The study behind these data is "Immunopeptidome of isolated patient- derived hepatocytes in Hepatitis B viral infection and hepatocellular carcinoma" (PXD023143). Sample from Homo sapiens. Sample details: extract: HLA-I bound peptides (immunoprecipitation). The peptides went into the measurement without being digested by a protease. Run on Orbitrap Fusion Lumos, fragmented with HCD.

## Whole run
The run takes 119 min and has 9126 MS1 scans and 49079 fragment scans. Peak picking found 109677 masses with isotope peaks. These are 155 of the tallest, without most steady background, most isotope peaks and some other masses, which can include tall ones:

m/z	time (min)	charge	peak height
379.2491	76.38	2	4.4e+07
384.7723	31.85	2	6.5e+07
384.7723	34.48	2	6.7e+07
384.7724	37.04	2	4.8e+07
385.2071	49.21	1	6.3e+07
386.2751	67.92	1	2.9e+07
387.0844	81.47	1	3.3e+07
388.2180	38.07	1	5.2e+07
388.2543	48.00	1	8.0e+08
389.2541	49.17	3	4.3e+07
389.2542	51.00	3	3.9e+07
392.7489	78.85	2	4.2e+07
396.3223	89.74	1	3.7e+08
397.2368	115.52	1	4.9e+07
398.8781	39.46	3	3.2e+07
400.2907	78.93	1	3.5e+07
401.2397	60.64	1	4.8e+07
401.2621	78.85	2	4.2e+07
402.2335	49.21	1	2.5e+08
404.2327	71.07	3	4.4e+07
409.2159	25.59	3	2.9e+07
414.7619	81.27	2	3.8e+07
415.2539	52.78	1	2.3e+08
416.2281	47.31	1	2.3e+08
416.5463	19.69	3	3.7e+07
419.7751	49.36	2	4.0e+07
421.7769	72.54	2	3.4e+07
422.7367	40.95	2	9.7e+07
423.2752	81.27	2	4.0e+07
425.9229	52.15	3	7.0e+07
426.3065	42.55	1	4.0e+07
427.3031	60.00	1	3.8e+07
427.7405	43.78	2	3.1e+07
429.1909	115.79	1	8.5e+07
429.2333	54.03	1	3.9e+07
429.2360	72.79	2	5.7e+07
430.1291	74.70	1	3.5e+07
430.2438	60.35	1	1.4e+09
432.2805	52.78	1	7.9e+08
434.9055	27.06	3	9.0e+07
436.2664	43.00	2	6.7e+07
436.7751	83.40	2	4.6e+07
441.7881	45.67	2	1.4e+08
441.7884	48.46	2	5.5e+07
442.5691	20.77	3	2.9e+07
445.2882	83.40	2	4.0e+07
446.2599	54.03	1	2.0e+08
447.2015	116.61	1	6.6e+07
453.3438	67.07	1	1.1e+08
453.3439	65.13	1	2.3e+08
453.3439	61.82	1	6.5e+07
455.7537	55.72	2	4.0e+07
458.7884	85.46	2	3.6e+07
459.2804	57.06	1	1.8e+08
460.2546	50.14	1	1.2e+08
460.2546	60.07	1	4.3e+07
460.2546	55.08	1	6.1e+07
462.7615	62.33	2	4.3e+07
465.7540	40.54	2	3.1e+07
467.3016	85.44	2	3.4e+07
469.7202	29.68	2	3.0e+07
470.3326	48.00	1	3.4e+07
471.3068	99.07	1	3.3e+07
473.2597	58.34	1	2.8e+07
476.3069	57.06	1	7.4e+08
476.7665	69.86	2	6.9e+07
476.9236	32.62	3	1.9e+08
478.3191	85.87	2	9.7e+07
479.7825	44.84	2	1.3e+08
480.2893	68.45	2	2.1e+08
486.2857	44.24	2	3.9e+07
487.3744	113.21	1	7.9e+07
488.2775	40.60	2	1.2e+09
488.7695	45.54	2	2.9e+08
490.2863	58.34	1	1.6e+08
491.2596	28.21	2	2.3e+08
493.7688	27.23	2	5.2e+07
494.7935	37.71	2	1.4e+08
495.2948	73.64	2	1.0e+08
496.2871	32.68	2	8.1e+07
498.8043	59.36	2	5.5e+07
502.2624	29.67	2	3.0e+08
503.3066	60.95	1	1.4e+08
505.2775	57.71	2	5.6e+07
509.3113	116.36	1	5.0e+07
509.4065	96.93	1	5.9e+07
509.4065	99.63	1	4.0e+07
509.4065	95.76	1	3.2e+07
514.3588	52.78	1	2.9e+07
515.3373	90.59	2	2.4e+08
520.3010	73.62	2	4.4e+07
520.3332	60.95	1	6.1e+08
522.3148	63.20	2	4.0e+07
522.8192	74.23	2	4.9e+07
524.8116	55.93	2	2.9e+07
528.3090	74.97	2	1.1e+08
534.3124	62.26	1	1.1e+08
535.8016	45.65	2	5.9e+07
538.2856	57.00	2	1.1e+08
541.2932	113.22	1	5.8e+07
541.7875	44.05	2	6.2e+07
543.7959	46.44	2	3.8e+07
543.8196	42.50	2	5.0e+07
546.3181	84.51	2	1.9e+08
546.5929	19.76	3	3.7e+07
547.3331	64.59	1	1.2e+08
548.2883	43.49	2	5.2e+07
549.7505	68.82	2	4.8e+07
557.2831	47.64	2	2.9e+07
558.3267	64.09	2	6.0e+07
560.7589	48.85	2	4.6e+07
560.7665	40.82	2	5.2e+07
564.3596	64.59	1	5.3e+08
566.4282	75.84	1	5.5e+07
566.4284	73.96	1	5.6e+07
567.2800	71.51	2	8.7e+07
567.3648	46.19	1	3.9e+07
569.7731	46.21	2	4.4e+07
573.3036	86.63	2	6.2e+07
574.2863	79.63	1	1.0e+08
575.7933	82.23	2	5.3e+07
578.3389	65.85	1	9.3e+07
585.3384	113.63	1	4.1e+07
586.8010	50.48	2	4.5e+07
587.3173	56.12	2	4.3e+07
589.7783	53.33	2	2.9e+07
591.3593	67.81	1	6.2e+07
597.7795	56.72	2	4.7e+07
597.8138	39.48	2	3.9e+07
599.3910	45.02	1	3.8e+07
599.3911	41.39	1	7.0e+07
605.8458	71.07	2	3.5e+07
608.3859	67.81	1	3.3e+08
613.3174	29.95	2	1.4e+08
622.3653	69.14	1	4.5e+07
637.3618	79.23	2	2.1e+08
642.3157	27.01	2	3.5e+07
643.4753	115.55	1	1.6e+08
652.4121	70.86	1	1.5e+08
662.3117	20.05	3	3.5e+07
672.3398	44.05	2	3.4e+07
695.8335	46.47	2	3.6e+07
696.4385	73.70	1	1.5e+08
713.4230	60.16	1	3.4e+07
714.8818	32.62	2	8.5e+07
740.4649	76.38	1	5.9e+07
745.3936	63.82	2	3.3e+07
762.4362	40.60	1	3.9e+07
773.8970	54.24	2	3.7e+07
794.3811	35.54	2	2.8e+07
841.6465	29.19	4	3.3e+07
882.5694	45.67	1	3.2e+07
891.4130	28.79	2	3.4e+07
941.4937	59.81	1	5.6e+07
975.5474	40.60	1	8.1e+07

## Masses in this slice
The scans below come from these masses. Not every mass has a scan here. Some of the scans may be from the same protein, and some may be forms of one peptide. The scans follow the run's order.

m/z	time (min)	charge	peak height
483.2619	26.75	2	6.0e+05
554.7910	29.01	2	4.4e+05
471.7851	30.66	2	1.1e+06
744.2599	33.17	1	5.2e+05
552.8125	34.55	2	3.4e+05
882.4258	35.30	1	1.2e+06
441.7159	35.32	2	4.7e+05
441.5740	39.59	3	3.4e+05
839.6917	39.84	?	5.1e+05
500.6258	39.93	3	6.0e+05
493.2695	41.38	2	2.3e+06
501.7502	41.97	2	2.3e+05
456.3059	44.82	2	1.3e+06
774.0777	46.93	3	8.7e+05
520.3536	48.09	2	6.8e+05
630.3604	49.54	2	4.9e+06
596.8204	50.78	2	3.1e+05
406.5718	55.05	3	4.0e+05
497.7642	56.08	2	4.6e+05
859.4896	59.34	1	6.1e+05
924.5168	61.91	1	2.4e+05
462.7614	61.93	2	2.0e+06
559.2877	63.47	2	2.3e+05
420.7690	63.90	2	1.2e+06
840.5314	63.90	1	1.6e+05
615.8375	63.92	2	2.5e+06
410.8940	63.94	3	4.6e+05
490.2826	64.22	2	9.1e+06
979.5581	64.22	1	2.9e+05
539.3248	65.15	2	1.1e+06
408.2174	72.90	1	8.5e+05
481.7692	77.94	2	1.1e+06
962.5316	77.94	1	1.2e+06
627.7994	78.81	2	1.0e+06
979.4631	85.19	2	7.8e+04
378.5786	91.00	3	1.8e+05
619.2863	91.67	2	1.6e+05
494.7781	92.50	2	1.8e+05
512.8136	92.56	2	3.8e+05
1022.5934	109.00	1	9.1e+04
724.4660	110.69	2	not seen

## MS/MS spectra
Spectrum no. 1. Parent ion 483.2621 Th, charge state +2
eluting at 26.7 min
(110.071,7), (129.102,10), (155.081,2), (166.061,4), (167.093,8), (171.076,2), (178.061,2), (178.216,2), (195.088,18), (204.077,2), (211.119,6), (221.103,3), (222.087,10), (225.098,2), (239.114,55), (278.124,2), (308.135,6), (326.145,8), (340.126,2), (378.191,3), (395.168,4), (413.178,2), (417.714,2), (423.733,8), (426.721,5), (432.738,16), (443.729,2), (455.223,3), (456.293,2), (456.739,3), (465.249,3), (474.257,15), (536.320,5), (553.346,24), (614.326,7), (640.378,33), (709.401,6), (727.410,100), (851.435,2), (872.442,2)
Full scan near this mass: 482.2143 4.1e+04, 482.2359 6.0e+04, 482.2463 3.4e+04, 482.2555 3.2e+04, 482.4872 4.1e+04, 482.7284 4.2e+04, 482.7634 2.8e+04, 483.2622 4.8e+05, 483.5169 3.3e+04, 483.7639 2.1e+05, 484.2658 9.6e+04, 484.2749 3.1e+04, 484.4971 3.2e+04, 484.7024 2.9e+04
Interpreted peaks: 110.07: H immonium | 211.12: a2 | 221.10: b2-H2O | 225.10: internal-HS | 239.11: b2 | 308.14: b3-H2O | 326.15: b3 | 395.17: b4-H2O | 413.18: b4 | 417.71: b8²⁺ | 423.73: y8-H2O²⁺ | 432.74: y8²⁺ | 456.29: y4 | 474.26: precursor-H2O²⁺ | 536.32: y5-NH3 | 553.35: y5 | 640.38: y6 | 709.40: y7-H2O | 727.41: y7
Likeliest peptide: THSSPPARL
ID confidence: 0.99

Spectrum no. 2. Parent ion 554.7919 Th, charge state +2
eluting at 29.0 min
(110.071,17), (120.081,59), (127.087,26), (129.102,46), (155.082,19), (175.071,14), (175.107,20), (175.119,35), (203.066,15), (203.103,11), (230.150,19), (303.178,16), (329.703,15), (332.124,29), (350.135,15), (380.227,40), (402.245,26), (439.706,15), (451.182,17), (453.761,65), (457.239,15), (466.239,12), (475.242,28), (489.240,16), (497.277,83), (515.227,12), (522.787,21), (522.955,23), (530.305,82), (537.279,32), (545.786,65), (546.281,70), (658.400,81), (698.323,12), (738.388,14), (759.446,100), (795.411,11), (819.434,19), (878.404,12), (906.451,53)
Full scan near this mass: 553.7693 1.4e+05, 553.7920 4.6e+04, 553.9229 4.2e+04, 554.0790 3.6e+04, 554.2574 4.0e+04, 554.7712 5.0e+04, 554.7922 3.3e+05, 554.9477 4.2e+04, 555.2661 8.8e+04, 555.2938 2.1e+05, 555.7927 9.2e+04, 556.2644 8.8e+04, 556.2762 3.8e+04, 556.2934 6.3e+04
Interpreted peaks: 120.08: F immonium | 175.07: a2 | 175.12: y1 | 203.07: b2 | 230.15: internal-TK | 303.18: y2 | 329.70: y5²⁺ | 332.12: b3-H2O | 350.14: b3 | 380.23: y6²⁺ | 402.25: y3 | 451.18: b4 | 453.76: y7²⁺ | 497.28: y8²⁺ | 530.31: y4 | 545.79: precursor-H2O²⁺ | 546.28: precursor-NH3²⁺ | 658.40: y5 | 759.45: y6
Likeliest peptide: DSFTKQVQR
ID confidence: 0.99

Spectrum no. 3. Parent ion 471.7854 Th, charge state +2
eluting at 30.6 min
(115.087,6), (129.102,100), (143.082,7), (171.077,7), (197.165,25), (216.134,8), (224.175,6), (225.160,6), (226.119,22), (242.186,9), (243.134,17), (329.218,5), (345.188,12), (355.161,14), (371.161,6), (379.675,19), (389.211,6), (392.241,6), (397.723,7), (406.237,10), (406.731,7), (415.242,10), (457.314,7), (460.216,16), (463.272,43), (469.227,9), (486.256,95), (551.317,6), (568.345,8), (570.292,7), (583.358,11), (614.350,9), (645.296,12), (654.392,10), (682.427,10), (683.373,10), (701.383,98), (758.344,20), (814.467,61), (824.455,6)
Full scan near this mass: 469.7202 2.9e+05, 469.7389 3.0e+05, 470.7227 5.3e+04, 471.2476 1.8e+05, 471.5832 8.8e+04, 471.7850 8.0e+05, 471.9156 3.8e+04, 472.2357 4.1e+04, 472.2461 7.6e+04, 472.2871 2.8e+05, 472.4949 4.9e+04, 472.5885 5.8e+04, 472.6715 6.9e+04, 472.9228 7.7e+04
Interpreted peaks: 216.13: internal-SK | 224.18: b2-H2O | 225.16: b2-NH3 | 226.12: internal-PQ | 242.19: b2 | 243.13: y2-H2O | 329.22: b3 | 355.16: internal-PQE | 397.72: b7-NH3²⁺ | 406.24: b7²⁺ | 457.31: b4 | 463.27: precursor-NH3²⁺ | 469.23: y4-NH3 | 486.26: y4 | 614.35: y5 | 682.43: b6 | 683.37: y6-H2O | 701.38: y6 | 814.47: y7
Likeliest peptide: KISKPQEL
ID confidence: 0.99

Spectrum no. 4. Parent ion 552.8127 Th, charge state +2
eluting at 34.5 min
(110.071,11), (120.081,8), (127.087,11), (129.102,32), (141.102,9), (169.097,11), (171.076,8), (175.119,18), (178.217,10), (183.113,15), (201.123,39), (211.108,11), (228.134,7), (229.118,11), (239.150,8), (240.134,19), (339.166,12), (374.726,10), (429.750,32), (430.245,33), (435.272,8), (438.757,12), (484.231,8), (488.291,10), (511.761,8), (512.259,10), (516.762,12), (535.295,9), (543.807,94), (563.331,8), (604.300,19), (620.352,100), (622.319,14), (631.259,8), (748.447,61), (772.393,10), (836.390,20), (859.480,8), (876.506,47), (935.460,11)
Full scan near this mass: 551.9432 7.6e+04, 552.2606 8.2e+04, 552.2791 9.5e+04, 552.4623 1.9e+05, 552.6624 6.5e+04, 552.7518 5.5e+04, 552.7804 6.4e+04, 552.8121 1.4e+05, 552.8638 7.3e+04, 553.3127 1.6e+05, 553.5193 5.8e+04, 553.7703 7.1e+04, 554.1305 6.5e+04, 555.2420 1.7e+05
Interpreted peaks: 120.08: F immonium | 175.12: y1 | 201.12: a2 | 211.11: b2-H2O | 228.13: internal-VQ | 229.12: b2 | 339.17: b3-H2O | 374.73: y6²⁺ | 430.25: y7-NH3²⁺ | 435.27: y3 | 438.76: y7²⁺ | 488.29: y8²⁺ | 543.81: precursor-H2O²⁺ | 563.33: y4 | 620.35: y5 | 748.45: y6 | 859.48: y7-NH3 | 876.51: y7
Likeliest peptide: EVQKGQFLR
ID confidence: 0.99

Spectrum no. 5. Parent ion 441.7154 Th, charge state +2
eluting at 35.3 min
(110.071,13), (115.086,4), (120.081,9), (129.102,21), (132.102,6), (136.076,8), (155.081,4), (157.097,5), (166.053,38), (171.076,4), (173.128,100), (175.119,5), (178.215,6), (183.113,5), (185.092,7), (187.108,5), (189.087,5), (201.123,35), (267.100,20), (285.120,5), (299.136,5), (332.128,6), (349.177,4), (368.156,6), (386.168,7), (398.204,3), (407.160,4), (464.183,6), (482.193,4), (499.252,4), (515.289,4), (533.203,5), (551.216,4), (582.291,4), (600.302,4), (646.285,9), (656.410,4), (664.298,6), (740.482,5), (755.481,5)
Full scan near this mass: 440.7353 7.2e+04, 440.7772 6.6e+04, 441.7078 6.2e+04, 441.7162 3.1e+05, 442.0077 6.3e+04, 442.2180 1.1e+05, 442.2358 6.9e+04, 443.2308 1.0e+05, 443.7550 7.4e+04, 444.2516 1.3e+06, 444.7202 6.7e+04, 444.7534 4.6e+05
Interpreted peaks: 166.05: y1 | 173.13: a2 | 183.11: b2-H2O | 201.12: b2 | 267.10: y2 | 407.16: y4-H2O | 464.18: y5-H2O | 482.19: y5 | 515.29: b6 | 551.22: y6-H2O | 664.30: y7-H2O
Likeliest peptide: TVLSGGTTM[Oxidation]
ID confidence: 0.99

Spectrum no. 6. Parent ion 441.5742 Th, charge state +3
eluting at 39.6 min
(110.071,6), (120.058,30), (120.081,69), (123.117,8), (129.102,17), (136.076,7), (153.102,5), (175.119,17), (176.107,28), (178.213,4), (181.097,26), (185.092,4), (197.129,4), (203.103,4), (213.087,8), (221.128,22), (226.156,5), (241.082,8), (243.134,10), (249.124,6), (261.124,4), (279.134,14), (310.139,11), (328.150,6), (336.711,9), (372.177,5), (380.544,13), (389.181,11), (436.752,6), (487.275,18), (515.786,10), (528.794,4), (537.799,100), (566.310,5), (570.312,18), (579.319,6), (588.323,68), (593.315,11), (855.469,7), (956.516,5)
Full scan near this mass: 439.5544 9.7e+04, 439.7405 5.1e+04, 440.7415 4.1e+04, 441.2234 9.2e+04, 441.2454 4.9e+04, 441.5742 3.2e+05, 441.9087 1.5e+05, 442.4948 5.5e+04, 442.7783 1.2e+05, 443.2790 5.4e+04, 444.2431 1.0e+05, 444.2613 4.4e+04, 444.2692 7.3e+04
Interpreted peaks: 120.08: F immonium | 175.12: y1 | 185.09: internal-TT-H2O | 203.10: internal-TT | 221.13: a2 | 243.13: internal-EI | 249.12: b2 | 336.71: y5²⁺ | 436.75: y7²⁺ | 487.28: y8²⁺ | 528.79: y9-H2O²⁺ | 537.80: y9²⁺ | 579.32: y10-H2O²⁺ | 588.32: y10²⁺ | 855.47: y7-NH3 | 956.52: y8-NH3
Likeliest peptide: FTTTAEREIVR
ID confidence: 0.99

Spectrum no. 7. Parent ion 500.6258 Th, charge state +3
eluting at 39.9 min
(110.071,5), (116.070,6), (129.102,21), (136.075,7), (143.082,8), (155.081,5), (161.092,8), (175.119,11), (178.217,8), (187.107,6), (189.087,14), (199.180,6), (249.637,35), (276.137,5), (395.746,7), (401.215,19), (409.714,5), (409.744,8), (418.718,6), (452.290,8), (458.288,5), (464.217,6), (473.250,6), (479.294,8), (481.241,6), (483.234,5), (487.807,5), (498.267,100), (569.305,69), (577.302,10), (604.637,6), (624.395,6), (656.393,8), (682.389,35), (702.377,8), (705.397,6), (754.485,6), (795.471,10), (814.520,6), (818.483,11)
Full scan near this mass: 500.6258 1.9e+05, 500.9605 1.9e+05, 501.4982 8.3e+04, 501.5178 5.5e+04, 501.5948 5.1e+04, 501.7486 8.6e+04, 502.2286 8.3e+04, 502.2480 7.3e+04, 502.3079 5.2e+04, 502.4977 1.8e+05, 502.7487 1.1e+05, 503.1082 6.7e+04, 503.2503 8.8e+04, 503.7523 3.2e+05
Interpreted peaks: 161.09: a2 | 175.12: y1 | 189.09: b2 | 249.64: y4²⁺ | 276.14: internal-M[Oxidation]K | 401.22: y3 | 409.74: b7²⁺ | 464.22: b4 | 479.29: precursor-CH4SO³⁺ | 481.24: y4-NH3 | 498.27: y4 | 569.31: y5 | 577.30: b5 | 624.40: y11-CH4SO²⁺ | 656.39: y11²⁺ | 682.39: y6 | 705.40: b6 | 754.49: b7-CH4SO | 795.47: y7 | 818.48: b7
Likeliest peptide: STM[Oxidation]KIKIIAPPER
ID confidence: 0.99

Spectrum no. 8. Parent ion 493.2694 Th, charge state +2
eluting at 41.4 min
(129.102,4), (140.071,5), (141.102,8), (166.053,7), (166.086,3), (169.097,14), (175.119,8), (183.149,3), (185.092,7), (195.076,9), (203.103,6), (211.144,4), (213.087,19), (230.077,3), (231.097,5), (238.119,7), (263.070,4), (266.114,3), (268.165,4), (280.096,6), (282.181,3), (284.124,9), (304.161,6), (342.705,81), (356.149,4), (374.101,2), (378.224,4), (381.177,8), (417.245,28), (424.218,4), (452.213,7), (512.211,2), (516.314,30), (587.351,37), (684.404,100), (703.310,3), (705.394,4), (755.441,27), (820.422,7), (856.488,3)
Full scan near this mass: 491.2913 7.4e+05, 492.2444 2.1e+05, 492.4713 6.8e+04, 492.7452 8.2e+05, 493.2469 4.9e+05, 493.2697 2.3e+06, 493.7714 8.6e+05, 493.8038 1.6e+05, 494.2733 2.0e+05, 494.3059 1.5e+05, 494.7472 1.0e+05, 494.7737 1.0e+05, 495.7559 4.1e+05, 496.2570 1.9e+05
Interpreted peaks: 141.10: internal-AP-CO | 169.10: internal-AP | 175.12: y1 | 203.10: a2 | 213.09: b2-H2O | 231.10: b2 | 268.17: internal-PAV | 284.12: b3-H2O | 304.16: y2 | 342.71: y6²⁺ | 378.22: y7²⁺ | 381.18: b4-H2O | 417.25: y3 | 452.21: b5-H2O | 516.31: y4 | 587.35: y5 | 684.40: y6 | 755.44: y7 | 856.49: y8
Likeliest peptide: ETAPAVLER
ID confidence: 0.99

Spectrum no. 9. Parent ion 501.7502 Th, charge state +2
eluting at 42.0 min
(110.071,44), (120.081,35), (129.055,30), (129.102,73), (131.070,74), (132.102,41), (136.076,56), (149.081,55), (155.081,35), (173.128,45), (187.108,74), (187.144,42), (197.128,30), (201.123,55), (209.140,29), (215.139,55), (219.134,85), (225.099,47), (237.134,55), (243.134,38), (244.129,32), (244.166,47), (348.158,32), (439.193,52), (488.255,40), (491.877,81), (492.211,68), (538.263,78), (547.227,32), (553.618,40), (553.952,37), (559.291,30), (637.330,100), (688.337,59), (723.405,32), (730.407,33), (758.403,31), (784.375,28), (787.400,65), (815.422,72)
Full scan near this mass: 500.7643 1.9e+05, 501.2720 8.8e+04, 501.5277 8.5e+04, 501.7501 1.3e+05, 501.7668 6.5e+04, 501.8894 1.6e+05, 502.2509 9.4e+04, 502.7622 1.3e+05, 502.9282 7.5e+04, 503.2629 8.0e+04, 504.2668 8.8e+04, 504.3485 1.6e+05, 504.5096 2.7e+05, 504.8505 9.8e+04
Interpreted peaks: 110.07: H immonium | 201.12: y2-H2O | 219.13: y2 | 225.10: b2 | 348.16: y3-H2O | 439.19: b4 | 538.26: b5 | 637.33: b6
Likeliest peptide: SHDVVVM[Oxidation]TV
ID confidence: 0.99

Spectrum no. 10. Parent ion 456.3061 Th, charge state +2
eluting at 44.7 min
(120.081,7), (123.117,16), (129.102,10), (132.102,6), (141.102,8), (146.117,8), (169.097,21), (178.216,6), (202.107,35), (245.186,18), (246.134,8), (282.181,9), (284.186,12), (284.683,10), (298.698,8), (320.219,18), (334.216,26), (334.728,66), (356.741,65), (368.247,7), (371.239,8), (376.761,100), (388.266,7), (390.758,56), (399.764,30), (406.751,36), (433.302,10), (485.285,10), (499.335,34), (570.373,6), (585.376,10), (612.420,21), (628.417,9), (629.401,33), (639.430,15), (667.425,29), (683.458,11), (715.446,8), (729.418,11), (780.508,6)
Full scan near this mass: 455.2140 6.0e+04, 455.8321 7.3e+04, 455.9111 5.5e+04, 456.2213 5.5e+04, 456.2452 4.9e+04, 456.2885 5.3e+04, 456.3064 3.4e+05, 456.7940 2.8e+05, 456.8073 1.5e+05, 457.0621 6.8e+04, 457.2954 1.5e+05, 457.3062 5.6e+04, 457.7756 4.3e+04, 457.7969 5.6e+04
Interpreted peaks: 132.10: y1 | 245.19: y2 | 282.18: internal-PAL | 298.70: b5²⁺ | 334.22: b6²⁺ | 371.24: b3 | 390.76: b7²⁺ | 499.34: b4 | 639.43: a6 | 667.43: b6 | 780.51: b7
Likeliest peptide: RITKPALL
ID confidence: 0.98

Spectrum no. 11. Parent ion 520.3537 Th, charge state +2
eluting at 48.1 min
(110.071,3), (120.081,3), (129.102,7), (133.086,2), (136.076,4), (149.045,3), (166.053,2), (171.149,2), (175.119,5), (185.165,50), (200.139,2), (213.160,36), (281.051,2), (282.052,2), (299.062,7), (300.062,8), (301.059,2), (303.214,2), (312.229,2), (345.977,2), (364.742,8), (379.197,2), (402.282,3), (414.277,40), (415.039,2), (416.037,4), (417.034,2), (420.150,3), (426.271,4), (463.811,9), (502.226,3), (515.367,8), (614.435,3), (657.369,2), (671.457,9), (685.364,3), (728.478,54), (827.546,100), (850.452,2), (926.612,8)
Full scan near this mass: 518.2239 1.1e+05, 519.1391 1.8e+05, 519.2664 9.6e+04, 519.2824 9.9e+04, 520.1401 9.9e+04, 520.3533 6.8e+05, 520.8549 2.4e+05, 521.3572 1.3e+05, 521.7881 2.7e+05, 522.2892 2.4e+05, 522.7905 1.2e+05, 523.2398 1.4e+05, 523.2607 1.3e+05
Interpreted peaks: 175.12: y1 | 185.17: a2 | 213.16: b2 | 303.21: y2 | 312.23: b3 | 364.74: y7²⁺ | 402.28: y3 | 414.28: y8²⁺ | 426.27: b5 | 463.81: y9²⁺ | 515.37: y4 | 614.44: y5 | 671.46: y6 | 728.48: y7 | 827.55: y8 | 926.61: y9
Likeliest peptide: IVVGGVLVKR
ID confidence: 0.99

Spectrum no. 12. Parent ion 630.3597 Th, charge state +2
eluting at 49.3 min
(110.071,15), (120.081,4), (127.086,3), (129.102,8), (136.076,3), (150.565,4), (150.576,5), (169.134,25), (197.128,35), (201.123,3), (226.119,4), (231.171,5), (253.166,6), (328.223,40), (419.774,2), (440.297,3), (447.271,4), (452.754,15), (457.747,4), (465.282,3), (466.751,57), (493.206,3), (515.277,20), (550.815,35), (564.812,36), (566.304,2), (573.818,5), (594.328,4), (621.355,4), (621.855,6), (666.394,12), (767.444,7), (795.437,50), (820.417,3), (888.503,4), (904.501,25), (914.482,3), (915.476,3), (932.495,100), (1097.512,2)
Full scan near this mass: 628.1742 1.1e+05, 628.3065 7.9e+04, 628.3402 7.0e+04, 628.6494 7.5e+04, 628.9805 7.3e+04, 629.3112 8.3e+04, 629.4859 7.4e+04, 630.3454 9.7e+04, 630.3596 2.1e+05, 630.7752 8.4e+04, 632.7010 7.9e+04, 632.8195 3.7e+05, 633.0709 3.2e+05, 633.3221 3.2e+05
Interpreted peaks: 110.07: H immonium | 169.13: internal-PV-CO | 197.13: internal-PV | 231.17: y2 | 253.17: b2-NH3 | 328.22: y3 | 440.30: b4 | 447.27: y4-H2O | 457.75: b8-H2O²⁺ | 465.28: y4 | 466.75: b8²⁺ | 493.21: internal-PEEH | 515.28: b9²⁺ | 564.81: b10²⁺ | 573.82: y10²⁺ | 594.33: y5 | 621.36: precursor-H2O²⁺ | 666.39: b6 | 767.44: a7 | 795.44: b7 | 820.42: y7 | 904.50: a8 | 914.48: b8-H2O | 915.48: b8-NH3 | 932.50: b8
Likeliest peptide: LRVAPEEHPVL
ID confidence: 0.99

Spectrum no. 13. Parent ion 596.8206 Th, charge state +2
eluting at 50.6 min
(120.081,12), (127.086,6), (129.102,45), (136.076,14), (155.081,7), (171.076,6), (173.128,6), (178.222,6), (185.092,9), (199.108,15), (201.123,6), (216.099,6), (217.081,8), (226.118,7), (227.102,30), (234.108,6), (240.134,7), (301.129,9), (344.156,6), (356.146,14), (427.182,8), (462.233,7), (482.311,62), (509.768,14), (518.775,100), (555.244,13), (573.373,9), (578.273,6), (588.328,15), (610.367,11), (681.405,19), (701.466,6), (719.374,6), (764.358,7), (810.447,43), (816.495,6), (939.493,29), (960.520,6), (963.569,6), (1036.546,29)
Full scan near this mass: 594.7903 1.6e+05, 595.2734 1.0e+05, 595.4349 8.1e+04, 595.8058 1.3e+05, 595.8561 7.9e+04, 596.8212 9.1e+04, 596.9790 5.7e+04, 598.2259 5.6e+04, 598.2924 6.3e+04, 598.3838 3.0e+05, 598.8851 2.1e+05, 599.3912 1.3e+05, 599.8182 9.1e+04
Interpreted peaks: 129.10: a2 | 199.11: internal-PE-CO | 226.12: internal-QP | 227.10: internal-PE | 356.15: internal-PEE | 427.18: internal-PEEA | 482.31: y4 | 509.77: y9-H2O²⁺ | 518.78: y9²⁺ | 555.24: internal-PEEAQ | 610.37: y5 | 681.41: y6 | 810.45: y7 | 939.49: y8 | 1036.55: y9
Likeliest peptide: GVPEEAQPPRL
ID confidence: 0.99

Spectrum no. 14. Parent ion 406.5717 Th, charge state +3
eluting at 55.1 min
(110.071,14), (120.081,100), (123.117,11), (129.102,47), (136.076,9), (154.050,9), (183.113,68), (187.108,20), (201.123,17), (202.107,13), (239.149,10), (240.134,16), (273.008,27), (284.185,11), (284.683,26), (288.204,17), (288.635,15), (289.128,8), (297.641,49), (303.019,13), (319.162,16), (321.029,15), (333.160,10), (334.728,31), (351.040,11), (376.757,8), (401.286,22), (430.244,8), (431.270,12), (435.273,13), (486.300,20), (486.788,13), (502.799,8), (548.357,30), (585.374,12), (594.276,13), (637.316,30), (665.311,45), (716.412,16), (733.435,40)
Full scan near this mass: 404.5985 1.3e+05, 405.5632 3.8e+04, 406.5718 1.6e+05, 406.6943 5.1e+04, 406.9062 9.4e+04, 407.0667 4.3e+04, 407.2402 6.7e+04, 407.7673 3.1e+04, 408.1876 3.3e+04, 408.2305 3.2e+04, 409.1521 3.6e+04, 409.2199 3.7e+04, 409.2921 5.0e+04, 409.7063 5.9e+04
Against scan 4, this peptide measures about 113.08 Da heavier. Shifted by that mass, divided by the ion's charge: scan 4's y1 to 288.20 (y2 here), y3 to 548.36 (y4 here), y5 to 733.44 (y6 here), y6²⁺ to 431.27 (y7²⁺ here).
Interpreted peaks: 120.08: F immonium | 201.12: a2 | 288.20: y2 | 401.29: y3 | 431.27: y7²⁺ | 486.79: y8-NH3²⁺ | 548.36: y4 | 716.41: y6-NH3 | 733.44: y6
Likeliest peptide: EVQKGQFLRL
ID confidence: 0.99

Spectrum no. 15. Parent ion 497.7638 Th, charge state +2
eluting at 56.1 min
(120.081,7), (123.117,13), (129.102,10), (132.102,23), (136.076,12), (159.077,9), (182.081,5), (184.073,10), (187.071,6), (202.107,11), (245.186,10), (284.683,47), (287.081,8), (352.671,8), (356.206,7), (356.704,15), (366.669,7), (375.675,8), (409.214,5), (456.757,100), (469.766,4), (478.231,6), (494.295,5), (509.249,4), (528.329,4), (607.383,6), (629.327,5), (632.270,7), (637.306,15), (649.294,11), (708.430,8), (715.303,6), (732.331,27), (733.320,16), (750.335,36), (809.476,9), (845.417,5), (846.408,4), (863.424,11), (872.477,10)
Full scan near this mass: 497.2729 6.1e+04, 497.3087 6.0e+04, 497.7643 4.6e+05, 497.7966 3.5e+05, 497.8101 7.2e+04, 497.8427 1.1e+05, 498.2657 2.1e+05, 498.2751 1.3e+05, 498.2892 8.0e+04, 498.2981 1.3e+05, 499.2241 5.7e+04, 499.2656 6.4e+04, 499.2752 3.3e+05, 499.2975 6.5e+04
Interpreted peaks: 120.08: F immonium | 132.10: y1 | 245.19: y2 | 366.67: b7-H2O²⁺ | 375.68: b7²⁺ | 478.23: b4 | 632.27: b6-NH3 | 649.29: b6 | 732.33: b7-H2O | 733.32: b7-NH3 | 750.34: b7 | 845.42: b8-H2O | 863.42: b8
Likeliest peptide: KSFDGNTLL
ID confidence: 0.99

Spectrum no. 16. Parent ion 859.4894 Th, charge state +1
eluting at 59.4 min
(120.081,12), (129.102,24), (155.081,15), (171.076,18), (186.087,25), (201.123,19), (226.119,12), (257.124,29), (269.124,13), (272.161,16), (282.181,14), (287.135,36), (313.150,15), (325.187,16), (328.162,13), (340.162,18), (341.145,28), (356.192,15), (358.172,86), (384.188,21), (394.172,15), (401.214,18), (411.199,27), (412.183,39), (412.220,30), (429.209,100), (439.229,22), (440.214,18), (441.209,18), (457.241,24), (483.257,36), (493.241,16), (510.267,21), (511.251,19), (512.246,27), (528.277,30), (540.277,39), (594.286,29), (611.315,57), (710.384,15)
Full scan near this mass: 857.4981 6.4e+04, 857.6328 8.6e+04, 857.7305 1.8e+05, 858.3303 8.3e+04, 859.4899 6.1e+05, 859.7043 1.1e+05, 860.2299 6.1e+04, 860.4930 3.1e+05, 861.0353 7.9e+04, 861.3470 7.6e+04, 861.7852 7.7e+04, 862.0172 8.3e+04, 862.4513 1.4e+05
Interpreted peaks: 186.09: internal-NA | 201.12: internal-VT | 257.12: internal-NAA | 272.16: internal-AVT | 287.14: b3 | 340.16: b4-H2O | 341.15: b4-NH3 | 356.19: internal-NAAV | 358.17: b4 | 401.21: a5 | 411.20: b5-H2O | 412.18: b5-NH3 | 429.21: b5 | 510.27: b6-H2O | 511.25: b6-NH3 | 528.28: b6 | 611.32: b7-H2O | 710.38: b8-H2O
Likeliest peptide: ATNAAVTVL
ID confidence: 0.95

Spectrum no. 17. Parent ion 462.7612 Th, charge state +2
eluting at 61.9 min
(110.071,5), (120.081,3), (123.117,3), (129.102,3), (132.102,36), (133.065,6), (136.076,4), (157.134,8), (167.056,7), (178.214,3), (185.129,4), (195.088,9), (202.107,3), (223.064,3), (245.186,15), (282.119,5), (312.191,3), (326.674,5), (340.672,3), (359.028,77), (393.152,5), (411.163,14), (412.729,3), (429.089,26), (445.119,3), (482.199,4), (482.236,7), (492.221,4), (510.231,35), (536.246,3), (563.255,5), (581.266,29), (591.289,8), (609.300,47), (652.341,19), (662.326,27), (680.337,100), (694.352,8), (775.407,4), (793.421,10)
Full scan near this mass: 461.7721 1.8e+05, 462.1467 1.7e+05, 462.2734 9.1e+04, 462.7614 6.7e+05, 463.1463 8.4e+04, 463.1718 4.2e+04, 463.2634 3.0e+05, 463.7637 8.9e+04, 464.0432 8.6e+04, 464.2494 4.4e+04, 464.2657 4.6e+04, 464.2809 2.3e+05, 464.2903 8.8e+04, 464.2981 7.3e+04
Interpreted peaks: 110.07: H immonium | 132.10: y1 | 157.13: internal-AI-CO | 185.13: internal-AI | 195.09: b2 | 245.19: y2 | 282.12: b3 | 340.67: b7²⁺ | 393.15: b4-H2O | 411.16: b4 | 482.24: a5 | 492.22: b5-H2O | 510.23: b5 | 591.29: b6-H2O | 609.30: b6 | 652.34: a7 | 662.33: b7-H2O | 680.34: b7 | 775.41: b8-H2O | 793.42: b8
Likeliest peptide: GHSEVVAIL
ID confidence: 0.99

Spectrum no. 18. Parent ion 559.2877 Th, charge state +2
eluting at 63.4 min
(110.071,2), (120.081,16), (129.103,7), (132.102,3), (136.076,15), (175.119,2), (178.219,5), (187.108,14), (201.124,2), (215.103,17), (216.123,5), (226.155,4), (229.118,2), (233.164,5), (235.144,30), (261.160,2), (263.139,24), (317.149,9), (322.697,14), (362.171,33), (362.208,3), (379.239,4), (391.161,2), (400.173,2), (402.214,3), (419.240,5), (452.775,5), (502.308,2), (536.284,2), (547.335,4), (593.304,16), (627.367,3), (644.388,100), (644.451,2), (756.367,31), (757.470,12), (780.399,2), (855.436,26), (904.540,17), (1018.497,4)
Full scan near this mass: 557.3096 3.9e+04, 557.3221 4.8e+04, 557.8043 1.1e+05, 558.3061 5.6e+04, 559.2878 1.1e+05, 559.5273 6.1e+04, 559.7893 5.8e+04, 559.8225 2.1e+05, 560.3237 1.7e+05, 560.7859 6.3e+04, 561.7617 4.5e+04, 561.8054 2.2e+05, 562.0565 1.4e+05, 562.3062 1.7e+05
Interpreted peaks: 120.08: F immonium | 136.08: Y immonium | 235.14: a2 | 263.14: b2 | 362.21: b3 | 536.28: y4 | 593.30: y5 | 756.37: y6 | 855.44: y7 | 1018.50: y8
Likeliest peptide: VYVYGVDRF
ID confidence: 0.99
Probably mixed in: DVFIPKPFR/2 at m/z 559.82, with 175.12: y1 | 215.10: b2 | 362.17: b3 | 419.24: y3 | 547.34: y4 | 644.39: y5 | 757.47: y6 | 904.54: y7

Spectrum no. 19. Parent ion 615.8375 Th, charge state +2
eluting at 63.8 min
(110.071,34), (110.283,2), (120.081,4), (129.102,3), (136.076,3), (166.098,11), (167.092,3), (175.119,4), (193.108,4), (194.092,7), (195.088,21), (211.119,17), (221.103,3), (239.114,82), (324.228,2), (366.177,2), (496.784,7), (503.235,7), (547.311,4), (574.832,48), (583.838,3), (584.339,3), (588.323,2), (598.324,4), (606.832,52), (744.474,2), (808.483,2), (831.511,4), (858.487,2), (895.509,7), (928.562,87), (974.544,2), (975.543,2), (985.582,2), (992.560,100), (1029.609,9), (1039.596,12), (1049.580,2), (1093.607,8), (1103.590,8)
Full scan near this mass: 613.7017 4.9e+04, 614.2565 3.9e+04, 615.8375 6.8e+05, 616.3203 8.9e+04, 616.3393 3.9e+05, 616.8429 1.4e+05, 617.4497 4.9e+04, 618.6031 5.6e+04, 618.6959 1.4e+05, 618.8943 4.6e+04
Interpreted peaks: 110.07: H immonium | 120.08: F immonium | 175.12: y1 | 211.12: a2 | 221.10: b2-H2O | 239.11: b2 | 496.78: y8²⁺ | 547.31: y9²⁺ | 583.84: precursor-CH4SO²⁺ | 584.34: precursor-CH4SO²⁺ iso1 | 606.83: precursor-H2O²⁺ | 744.47: y6-CH4SO | 808.48: y6 | 831.51: y7-CH4SO | 895.51: y7 | 928.56: y8-CH4SO | 974.54: y8-H2O | 975.54: y8-H2O iso1 | 992.56: y8 | 1029.61: y9-CH4SO | 1093.61: y9
Likeliest peptide: HTPSFM[Oxidation]LILR
ID confidence: 0.99

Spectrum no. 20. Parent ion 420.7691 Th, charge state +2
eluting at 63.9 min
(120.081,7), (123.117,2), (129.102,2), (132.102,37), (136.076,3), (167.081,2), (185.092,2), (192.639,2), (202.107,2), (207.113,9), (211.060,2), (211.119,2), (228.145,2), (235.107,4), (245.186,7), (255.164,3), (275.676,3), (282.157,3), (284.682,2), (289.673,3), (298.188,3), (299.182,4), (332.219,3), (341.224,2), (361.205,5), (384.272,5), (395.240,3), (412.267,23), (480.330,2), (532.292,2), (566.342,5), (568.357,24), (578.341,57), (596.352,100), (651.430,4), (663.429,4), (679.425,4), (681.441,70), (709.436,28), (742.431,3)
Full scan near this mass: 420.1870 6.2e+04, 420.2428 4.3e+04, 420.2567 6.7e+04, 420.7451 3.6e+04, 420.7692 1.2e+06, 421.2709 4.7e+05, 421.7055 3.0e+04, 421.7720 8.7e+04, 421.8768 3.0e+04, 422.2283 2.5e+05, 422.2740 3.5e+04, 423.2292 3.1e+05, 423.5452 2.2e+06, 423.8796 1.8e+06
Interpreted peaks: 132.10: y1 | 167.08: internal-PS-H2O | 185.09: internal-PS | 211.12: b2-NH3 | 228.15: b2 | 245.19: y2 | 255.16: b5²⁺ | 282.16: b3-NH3 | 289.67: b6-H2O²⁺ | 299.18: b3 | 332.22: y3 | 384.27: a4 | 395.24: b4-NH3 | 412.27: b4 | 568.36: a6 | 578.34: b6-H2O | 596.35: b6 | 681.44: a7 | 709.44: b7
Likeliest peptide: ARALPSIL
ID confidence: 0.99

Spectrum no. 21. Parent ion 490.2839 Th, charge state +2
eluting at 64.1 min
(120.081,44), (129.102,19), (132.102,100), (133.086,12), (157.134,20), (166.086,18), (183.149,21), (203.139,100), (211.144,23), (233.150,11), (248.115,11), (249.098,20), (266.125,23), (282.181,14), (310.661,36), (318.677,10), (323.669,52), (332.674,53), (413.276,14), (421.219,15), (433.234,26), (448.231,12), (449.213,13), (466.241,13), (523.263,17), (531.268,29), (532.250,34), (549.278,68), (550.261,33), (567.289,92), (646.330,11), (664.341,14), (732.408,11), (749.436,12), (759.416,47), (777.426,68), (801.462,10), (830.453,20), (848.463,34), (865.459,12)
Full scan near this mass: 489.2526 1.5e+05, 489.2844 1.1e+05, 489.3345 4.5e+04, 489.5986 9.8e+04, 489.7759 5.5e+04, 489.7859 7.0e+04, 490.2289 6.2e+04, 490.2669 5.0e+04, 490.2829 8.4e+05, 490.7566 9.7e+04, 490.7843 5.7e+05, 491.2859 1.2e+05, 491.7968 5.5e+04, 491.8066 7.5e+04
Interpreted peaks: 132.10: y1 | 183.15: internal-PL-CO | 203.14: y2 | 211.14: internal-PL | 248.12: b2-H2O | 249.10: b2-NH3 | 266.13: b2 | 282.18: internal-PLA | 323.67: b6-H2O²⁺ | 332.67: b6²⁺ | 413.28: y4 | 448.23: b4-H2O | 449.21: b4-NH3 | 466.24: b4 | 549.28: b5-H2O | 550.26: b5-NH3 | 567.29: b5 | 646.33: b6-H2O | 664.34: b6 | 749.44: a7 | 759.42: b7-H2O | 777.43: b7 | 830.45: b8-H2O | 848.46: b8
Likeliest peptide: QHSITPLAL
ID confidence: 0.99

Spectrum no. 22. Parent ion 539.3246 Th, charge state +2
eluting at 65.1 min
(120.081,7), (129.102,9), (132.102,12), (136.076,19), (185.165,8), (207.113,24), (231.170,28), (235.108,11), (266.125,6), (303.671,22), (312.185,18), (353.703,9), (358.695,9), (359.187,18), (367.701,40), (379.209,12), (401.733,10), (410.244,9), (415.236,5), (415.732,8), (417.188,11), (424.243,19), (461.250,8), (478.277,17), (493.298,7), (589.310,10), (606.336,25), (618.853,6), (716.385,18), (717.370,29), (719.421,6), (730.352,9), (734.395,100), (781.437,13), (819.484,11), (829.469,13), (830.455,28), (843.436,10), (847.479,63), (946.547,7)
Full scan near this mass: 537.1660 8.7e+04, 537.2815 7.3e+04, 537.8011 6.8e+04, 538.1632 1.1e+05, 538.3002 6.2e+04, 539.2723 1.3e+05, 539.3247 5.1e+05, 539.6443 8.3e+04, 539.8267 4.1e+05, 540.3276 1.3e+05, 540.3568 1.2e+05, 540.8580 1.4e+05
Interpreted peaks: 132.10: y1 | 231.17: y2 | 266.13: b2 | 303.67: b5²⁺ | 358.70: b6-H2O²⁺ | 359.19: b6-NH3²⁺ | 367.70: b6²⁺ | 379.21: b3 | 415.24: b7-H2O²⁺ | 415.73: b7-NH3²⁺ | 424.24: b7²⁺ | 461.25: b4-NH3 | 478.28: b4 | 589.31: b5-NH3 | 606.34: b5 | 716.39: b6-H2O | 717.37: b6-NH3 | 734.40: b6 | 819.48: a7 | 829.47: b7-H2O | 830.46: b7-NH3 | 847.48: b7 | 946.55: b8
Likeliest peptide: QHLVQQLVL
ID confidence: 0.99

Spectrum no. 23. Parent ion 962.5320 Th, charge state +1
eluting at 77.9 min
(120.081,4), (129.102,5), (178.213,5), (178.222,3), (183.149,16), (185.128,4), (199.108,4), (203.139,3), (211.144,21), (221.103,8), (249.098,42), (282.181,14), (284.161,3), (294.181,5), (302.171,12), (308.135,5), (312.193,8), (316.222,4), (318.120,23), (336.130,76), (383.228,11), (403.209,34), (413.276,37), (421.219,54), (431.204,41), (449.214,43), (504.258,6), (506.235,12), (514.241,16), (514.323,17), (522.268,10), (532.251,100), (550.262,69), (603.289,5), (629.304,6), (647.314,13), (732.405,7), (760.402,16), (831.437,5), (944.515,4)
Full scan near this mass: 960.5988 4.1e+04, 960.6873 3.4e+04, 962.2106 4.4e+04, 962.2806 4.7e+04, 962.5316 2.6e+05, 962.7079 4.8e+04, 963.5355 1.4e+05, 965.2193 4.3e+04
Relative to scan 21, this peptide measures about 17.03 Da lighter. Recurring here: scan 21's y2 and y4. Shifted by that mass: that scan's b2 to 249.10, b4 to 449.21, b5 to 550.26, b6 to 647.31, b7 to 760.40.
Interpreted peaks: 183.15: internal-PL-CO | 185.13: y2-H2O | 199.11: internal-TP | 203.14: y2 | 211.14: internal-PL | 221.10: a2 | 249.10: b2 | 282.18: internal-PLA | 284.16: internal-SIT-H2O | 294.18: internal-ITP-H2O | 302.17: internal-SIT | 308.14: a3 | 312.19: internal-ITP | 316.22: y3 | 336.13: b3 | 383.23: internal-TPLA | 413.28: y4 | 421.22: a4 | 431.20: b4-H2O | 449.21: b4 | 514.32: y5 | 522.27: a5 | 532.25: b5-H2O | 550.26: b5 | 629.30: b6-H2O | 647.31: b6 | 732.41: a7 | 760.40: b7 | 831.44: b8 | 944.52: precursor-H2O
Likeliest peptide: [Gln->pyro-Glu]-QHSITPLAL
ID confidence: 0.99

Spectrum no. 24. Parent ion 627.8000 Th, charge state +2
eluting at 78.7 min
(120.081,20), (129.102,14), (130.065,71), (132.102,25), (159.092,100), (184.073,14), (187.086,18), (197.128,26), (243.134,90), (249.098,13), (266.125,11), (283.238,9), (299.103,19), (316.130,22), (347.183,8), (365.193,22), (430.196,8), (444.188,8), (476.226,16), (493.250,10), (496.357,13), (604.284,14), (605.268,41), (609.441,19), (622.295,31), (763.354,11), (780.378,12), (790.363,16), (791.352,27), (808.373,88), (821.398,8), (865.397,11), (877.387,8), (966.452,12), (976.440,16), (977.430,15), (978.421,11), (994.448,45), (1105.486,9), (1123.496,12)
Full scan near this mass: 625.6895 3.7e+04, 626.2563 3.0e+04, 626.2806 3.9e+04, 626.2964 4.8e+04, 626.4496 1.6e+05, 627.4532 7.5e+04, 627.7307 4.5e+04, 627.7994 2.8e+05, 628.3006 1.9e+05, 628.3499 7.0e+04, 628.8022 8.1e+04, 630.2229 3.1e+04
Interpreted peaks: 132.10: y1 | 159.09: W immonium | 243.13: y2-H2O | 249.10: b2-NH3 | 266.13: b2 | 316.13: internal-EW | 347.18: b3-H2O | 365.19: b3 | 444.19: internal-QEW | 476.23: b4-NH3 | 493.25: b4 | 604.28: b5-H2O | 605.27: b5-NH3 | 622.30: b5 | 780.38: a6 | 790.36: b6-H2O | 791.35: b6-NH3 | 808.37: b6 | 966.45: a7 | 976.44: b7-H2O | 977.43: b7-NH3 | 994.45: b7 | 1105.49: b8-H2O | 1123.50: b8
Likeliest peptide: QHVQEWWEL
ID confidence: 0.99

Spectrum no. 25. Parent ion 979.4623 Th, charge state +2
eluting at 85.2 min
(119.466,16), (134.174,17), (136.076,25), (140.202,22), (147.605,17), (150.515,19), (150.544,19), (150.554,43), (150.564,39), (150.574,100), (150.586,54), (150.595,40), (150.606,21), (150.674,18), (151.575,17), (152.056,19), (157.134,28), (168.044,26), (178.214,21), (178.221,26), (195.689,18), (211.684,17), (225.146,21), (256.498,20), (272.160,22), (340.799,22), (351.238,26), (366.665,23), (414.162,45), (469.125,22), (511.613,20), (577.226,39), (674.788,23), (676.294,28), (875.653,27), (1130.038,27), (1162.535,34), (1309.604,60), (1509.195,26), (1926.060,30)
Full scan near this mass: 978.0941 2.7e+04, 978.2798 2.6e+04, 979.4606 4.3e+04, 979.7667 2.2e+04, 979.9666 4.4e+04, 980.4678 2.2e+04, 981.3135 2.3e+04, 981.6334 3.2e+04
Interpreted peaks: 136.08: Y immonium | 157.13: a2 | 272.16: b3 | 414.16: y3 | 577.23: y4 | 676.29: y5 | 1162.54: y10 | 1309.60: y11
Likeliest peptide: AISDYVFNTASLVYHEE
ID confidence: 0.90

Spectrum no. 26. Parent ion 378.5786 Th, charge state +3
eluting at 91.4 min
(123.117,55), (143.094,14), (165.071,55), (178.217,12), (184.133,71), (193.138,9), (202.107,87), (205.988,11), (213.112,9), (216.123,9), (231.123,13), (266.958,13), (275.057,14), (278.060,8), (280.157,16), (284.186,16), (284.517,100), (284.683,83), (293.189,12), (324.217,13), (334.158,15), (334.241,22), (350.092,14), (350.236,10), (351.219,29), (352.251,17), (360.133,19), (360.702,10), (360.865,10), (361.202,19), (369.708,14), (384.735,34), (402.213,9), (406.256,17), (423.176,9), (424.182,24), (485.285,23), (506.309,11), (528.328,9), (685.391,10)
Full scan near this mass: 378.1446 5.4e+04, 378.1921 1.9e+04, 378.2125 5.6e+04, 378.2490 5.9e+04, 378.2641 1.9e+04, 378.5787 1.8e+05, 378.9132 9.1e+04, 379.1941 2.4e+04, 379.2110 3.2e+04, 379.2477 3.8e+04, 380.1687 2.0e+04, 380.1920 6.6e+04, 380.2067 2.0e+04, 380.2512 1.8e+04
Interpreted peaks: none made
Likeliest peptide: not identified

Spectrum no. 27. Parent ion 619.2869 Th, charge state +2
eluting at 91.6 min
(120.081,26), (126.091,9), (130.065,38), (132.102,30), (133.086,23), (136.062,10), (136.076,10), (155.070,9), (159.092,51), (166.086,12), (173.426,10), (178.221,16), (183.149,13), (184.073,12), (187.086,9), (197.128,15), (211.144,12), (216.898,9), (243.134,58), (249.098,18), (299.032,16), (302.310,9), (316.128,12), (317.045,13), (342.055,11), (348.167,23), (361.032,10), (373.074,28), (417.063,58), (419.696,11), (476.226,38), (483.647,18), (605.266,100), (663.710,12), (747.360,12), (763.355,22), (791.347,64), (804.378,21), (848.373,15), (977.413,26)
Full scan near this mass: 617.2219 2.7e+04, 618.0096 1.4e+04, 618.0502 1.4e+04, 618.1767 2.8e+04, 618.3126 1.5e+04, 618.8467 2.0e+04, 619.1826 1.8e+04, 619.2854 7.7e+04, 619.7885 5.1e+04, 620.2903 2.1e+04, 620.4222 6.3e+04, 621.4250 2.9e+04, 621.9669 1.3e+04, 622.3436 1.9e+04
Compared with scan 24, this peptide measures about 17.03 Da lighter. Shared peaks include that scan's y1. Shifted by that mass: scan 24's b2 to 249.10, b3 to 348.17, b4 to 476.23, b5 to 605.27, b6 to 791.35.
Interpreted peaks: 132.10: y1 | 159.09: W immonium | 243.13: y2-H2O | 249.10: b2 | 316.13: internal-EW | 348.17: b3 | 476.23: b4 | 605.27: b5 | 763.36: a6 | 791.35: b6
Likeliest peptide: [Gln->pyro-Glu]-QHVQEWWEL
ID confidence: 0.99

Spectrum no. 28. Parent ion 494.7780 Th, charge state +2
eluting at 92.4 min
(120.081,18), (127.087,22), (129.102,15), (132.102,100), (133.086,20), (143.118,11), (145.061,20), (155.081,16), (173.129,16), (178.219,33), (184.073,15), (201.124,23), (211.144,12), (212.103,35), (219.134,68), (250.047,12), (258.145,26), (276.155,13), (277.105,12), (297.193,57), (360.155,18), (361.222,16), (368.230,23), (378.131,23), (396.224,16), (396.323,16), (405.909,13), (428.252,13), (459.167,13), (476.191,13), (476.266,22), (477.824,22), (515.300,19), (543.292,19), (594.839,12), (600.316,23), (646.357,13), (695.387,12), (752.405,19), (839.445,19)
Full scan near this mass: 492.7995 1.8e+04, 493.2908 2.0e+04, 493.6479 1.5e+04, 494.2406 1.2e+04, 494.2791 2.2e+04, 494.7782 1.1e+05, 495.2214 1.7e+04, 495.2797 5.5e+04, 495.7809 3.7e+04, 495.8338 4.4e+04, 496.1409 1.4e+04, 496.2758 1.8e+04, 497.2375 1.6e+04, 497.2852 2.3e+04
Interpreted peaks: 120.08: F immonium | 127.09: a2 | 132.10: y1 | 145.06: internal-GS | 155.08: b2 | 201.12: y2-H2O | 212.10: b3 | 219.13: y2 | 258.15: y3-H2O | 276.16: y3 | 368.23: a5 | 396.22: b5 | 428.25: y5-H2O | 515.30: a6 | 543.29: b6 | 600.32: b7 | 646.36: y7-H2O | 695.39: b8-H2O | 752.41: b9-H2O | 839.45: b10-H2O
Likeliest peptide: GPGLAFGLGSL
ID confidence: 0.99

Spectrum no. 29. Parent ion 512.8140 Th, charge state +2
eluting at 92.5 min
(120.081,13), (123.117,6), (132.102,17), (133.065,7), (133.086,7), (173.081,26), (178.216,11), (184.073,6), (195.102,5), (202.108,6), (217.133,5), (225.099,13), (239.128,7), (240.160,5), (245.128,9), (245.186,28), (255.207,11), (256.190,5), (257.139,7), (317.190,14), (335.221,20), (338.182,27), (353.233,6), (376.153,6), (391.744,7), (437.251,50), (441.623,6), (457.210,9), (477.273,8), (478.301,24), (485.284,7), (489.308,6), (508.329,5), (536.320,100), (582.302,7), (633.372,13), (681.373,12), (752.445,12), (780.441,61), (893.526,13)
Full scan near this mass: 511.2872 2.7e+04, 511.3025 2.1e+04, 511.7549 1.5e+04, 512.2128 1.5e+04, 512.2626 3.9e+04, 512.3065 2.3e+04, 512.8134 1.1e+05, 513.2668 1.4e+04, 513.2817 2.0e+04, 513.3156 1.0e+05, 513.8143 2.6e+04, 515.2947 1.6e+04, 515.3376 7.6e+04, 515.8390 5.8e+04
Interpreted peaks: 120.08: F immonium | 132.10: y1 | 217.13: internal-PF-CO | 225.10: b2 | 245.13: internal-PF | 245.19: y2 | 317.19: b6²⁺ | 338.18: b3 | 437.25: b4 | 489.31: y4 | 536.32: b5 | 633.37: b6 | 752.45: a7 | 780.44: b7 | 893.53: b8
Likeliest peptide: SHLVVPFLL
ID confidence: 0.99

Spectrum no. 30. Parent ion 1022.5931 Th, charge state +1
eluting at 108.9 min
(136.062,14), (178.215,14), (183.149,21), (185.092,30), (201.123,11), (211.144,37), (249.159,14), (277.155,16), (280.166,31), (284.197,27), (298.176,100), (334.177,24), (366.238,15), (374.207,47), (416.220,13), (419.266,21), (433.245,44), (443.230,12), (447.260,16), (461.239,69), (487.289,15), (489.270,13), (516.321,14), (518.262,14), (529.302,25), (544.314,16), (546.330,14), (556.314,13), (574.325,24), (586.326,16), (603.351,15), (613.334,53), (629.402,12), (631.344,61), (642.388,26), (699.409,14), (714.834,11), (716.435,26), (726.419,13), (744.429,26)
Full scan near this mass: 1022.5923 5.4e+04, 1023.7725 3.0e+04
Interpreted peaks: 183.15: internal-PL-CO | 185.09: b2 | 211.14: internal-PL | 249.16: internal-LY-CO | 277.16: internal-LY | 284.20: internal-LGI | 298.18: b3 | 334.18: internal-YLG | 374.21: internal-PLY | 433.25: a4 | 443.23: b4-H2O | 447.26: internal-LYLG | 461.24: b4 | 487.29: internal-PLYL | 544.31: internal-PLYLG | 546.33: a5 | 556.31: b5-H2O | 574.33: b5 | 603.35: a6 | 613.33: b6-H2O | 631.34: b6 | 716.44: a7 | 726.42: b7-H2O | 744.43: b7
Likeliest peptide: SPLYLGILF
ID confidence: 0.95

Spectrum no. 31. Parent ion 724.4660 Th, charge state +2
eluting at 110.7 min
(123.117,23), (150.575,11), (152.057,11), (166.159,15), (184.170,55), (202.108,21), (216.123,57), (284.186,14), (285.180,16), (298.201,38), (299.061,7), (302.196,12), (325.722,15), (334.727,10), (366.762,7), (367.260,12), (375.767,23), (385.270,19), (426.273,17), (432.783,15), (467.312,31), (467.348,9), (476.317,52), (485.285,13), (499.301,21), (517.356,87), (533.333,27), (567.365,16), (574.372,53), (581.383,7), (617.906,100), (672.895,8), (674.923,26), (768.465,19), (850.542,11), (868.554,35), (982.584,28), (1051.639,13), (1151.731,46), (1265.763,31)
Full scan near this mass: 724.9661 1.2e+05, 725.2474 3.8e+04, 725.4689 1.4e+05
Interpreted peaks: none made
Likeliest peptide: unknown

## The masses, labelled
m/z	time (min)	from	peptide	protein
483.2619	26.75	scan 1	THSSPPARL	SIGLEC11 (or a close relative)
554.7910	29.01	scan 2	DSFTKQVQR	RGN
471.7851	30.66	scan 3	KISKPQEL	PTPN12
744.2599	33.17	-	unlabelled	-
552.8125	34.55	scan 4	EVQKGQFLR	SIGLEC11 (or a close relative)
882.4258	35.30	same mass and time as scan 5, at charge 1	TVLSGGTTM[Oxidation]	ACTB (or a close relative)
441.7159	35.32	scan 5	TVLSGGTTM[Oxidation]	ACTB (or a close relative)
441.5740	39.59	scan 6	FTTTAEREIVR	ACTB (or a close relative)
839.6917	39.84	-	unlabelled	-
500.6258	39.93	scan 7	STM[Oxidation]KIKIIAPPER	ACTB (or a close relative)
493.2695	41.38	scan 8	ETAPAVLER	RGN
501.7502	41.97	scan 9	SHDVVVM[Oxidation]TV	SLC38A6
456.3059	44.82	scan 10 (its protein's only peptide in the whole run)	RITKPALL	CETP (rests on one peptide)
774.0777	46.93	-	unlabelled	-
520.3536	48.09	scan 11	IVVGGVLVKR	SLCO2B1
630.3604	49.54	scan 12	LRVAPEEHPVL	ACTB (or a close relative)
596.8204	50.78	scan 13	GVPEEAQPPRL	BCL7C
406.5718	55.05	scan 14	EVQKGQFLRL	SIGLEC11 (or a close relative)
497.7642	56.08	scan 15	KSFDGNTLL	PTPN12
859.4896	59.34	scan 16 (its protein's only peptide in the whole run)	ATNAAVTVL	CCT8 (rests on one peptide)
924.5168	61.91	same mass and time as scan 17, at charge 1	GHSEVVAIL	HECTD1
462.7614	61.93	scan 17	GHSEVVAIL	HECTD1
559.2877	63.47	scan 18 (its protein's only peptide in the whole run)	VYVYGVDRF	SLC6A19 (rests on one peptide)
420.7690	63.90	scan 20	ARALPSIL	LBP
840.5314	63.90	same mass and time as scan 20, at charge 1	ARALPSIL	LBP
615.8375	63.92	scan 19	HTPSFM[Oxidation]LILR	SLCO2B1
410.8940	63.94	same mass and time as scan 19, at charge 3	HTPSFM[Oxidation]LILR	SLCO2B1
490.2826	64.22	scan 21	QHSITPLAL	TNS3
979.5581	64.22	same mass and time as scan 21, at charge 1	QHSITPLAL	TNS3
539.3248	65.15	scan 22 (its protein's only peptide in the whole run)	QHLVQQLVL	TOR3A (rests on one peptide)
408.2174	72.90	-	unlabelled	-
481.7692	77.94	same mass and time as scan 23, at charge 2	[Gln->pyro-Glu]-QHSITPLAL	TNS3
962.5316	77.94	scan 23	[Gln->pyro-Glu]-QHSITPLAL	TNS3
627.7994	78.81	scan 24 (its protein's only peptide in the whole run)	QHVQEWWEL	SULT1A1 (or a close relative) (rests on one peptide)
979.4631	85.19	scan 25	AISDYVFNTASLVYHEE	LBP
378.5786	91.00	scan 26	unlabelled	-
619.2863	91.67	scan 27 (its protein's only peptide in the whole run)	[Gln->pyro-Glu]-QHVQEWWEL	SULT1A1 (or a close relative) (rests on one peptide)
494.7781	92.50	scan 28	GPGLAFGLGSL	SLCO2B1
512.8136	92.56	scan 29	SHLVVPFLL	SLCO2B1
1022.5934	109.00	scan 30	SPLYLGILF	SLCO2B1
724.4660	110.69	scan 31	unlabelled	-

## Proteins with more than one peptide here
- Scans 1, 4 and 14: 3 peptides of Sialic acid-binding Ig-like lectin 11 (SIGLEC11, Q96RL6). These scans cover residues 276-285 and 393-401 of its 698 residues. Each could also come from a close relative.
- Scans 2 and 8: 2 peptides of Regucalcin (RGN, Q15493). These scans cover residues 43-51 and 121-129 of its 299 residues.
- Scans 3 and 15: 2 peptides of Tyrosine-protein phosphatase non-receptor type 12 (PTPN12, Q05209). These scans cover residues 448-456 and 474-481 of its 780 residues.
- Scans 5, 6, 7 and 12: 4 peptides of Actin, cytoplasmic 1 (ACTB, P60709). These scans cover residues 94-104, 200-210, 297-305 and 323-335 of its 375 residues. Each could also come from a close relative.
- Scans 11, 19, 28, 29 and 30: 5 peptides of Solute carrier organic anion transporter family member 2B1 (SLCO2B1, O94956). These scans cover residues 223-231, 237-247, 425-434, 558-566 and 579-588 of its 709 residues.
- Scans 20 and 25: 2 peptides of Lipopolysaccharide-binding protein (LBP, P18428). These scans cover residues 5-12 and 280-296 of its 481 residues.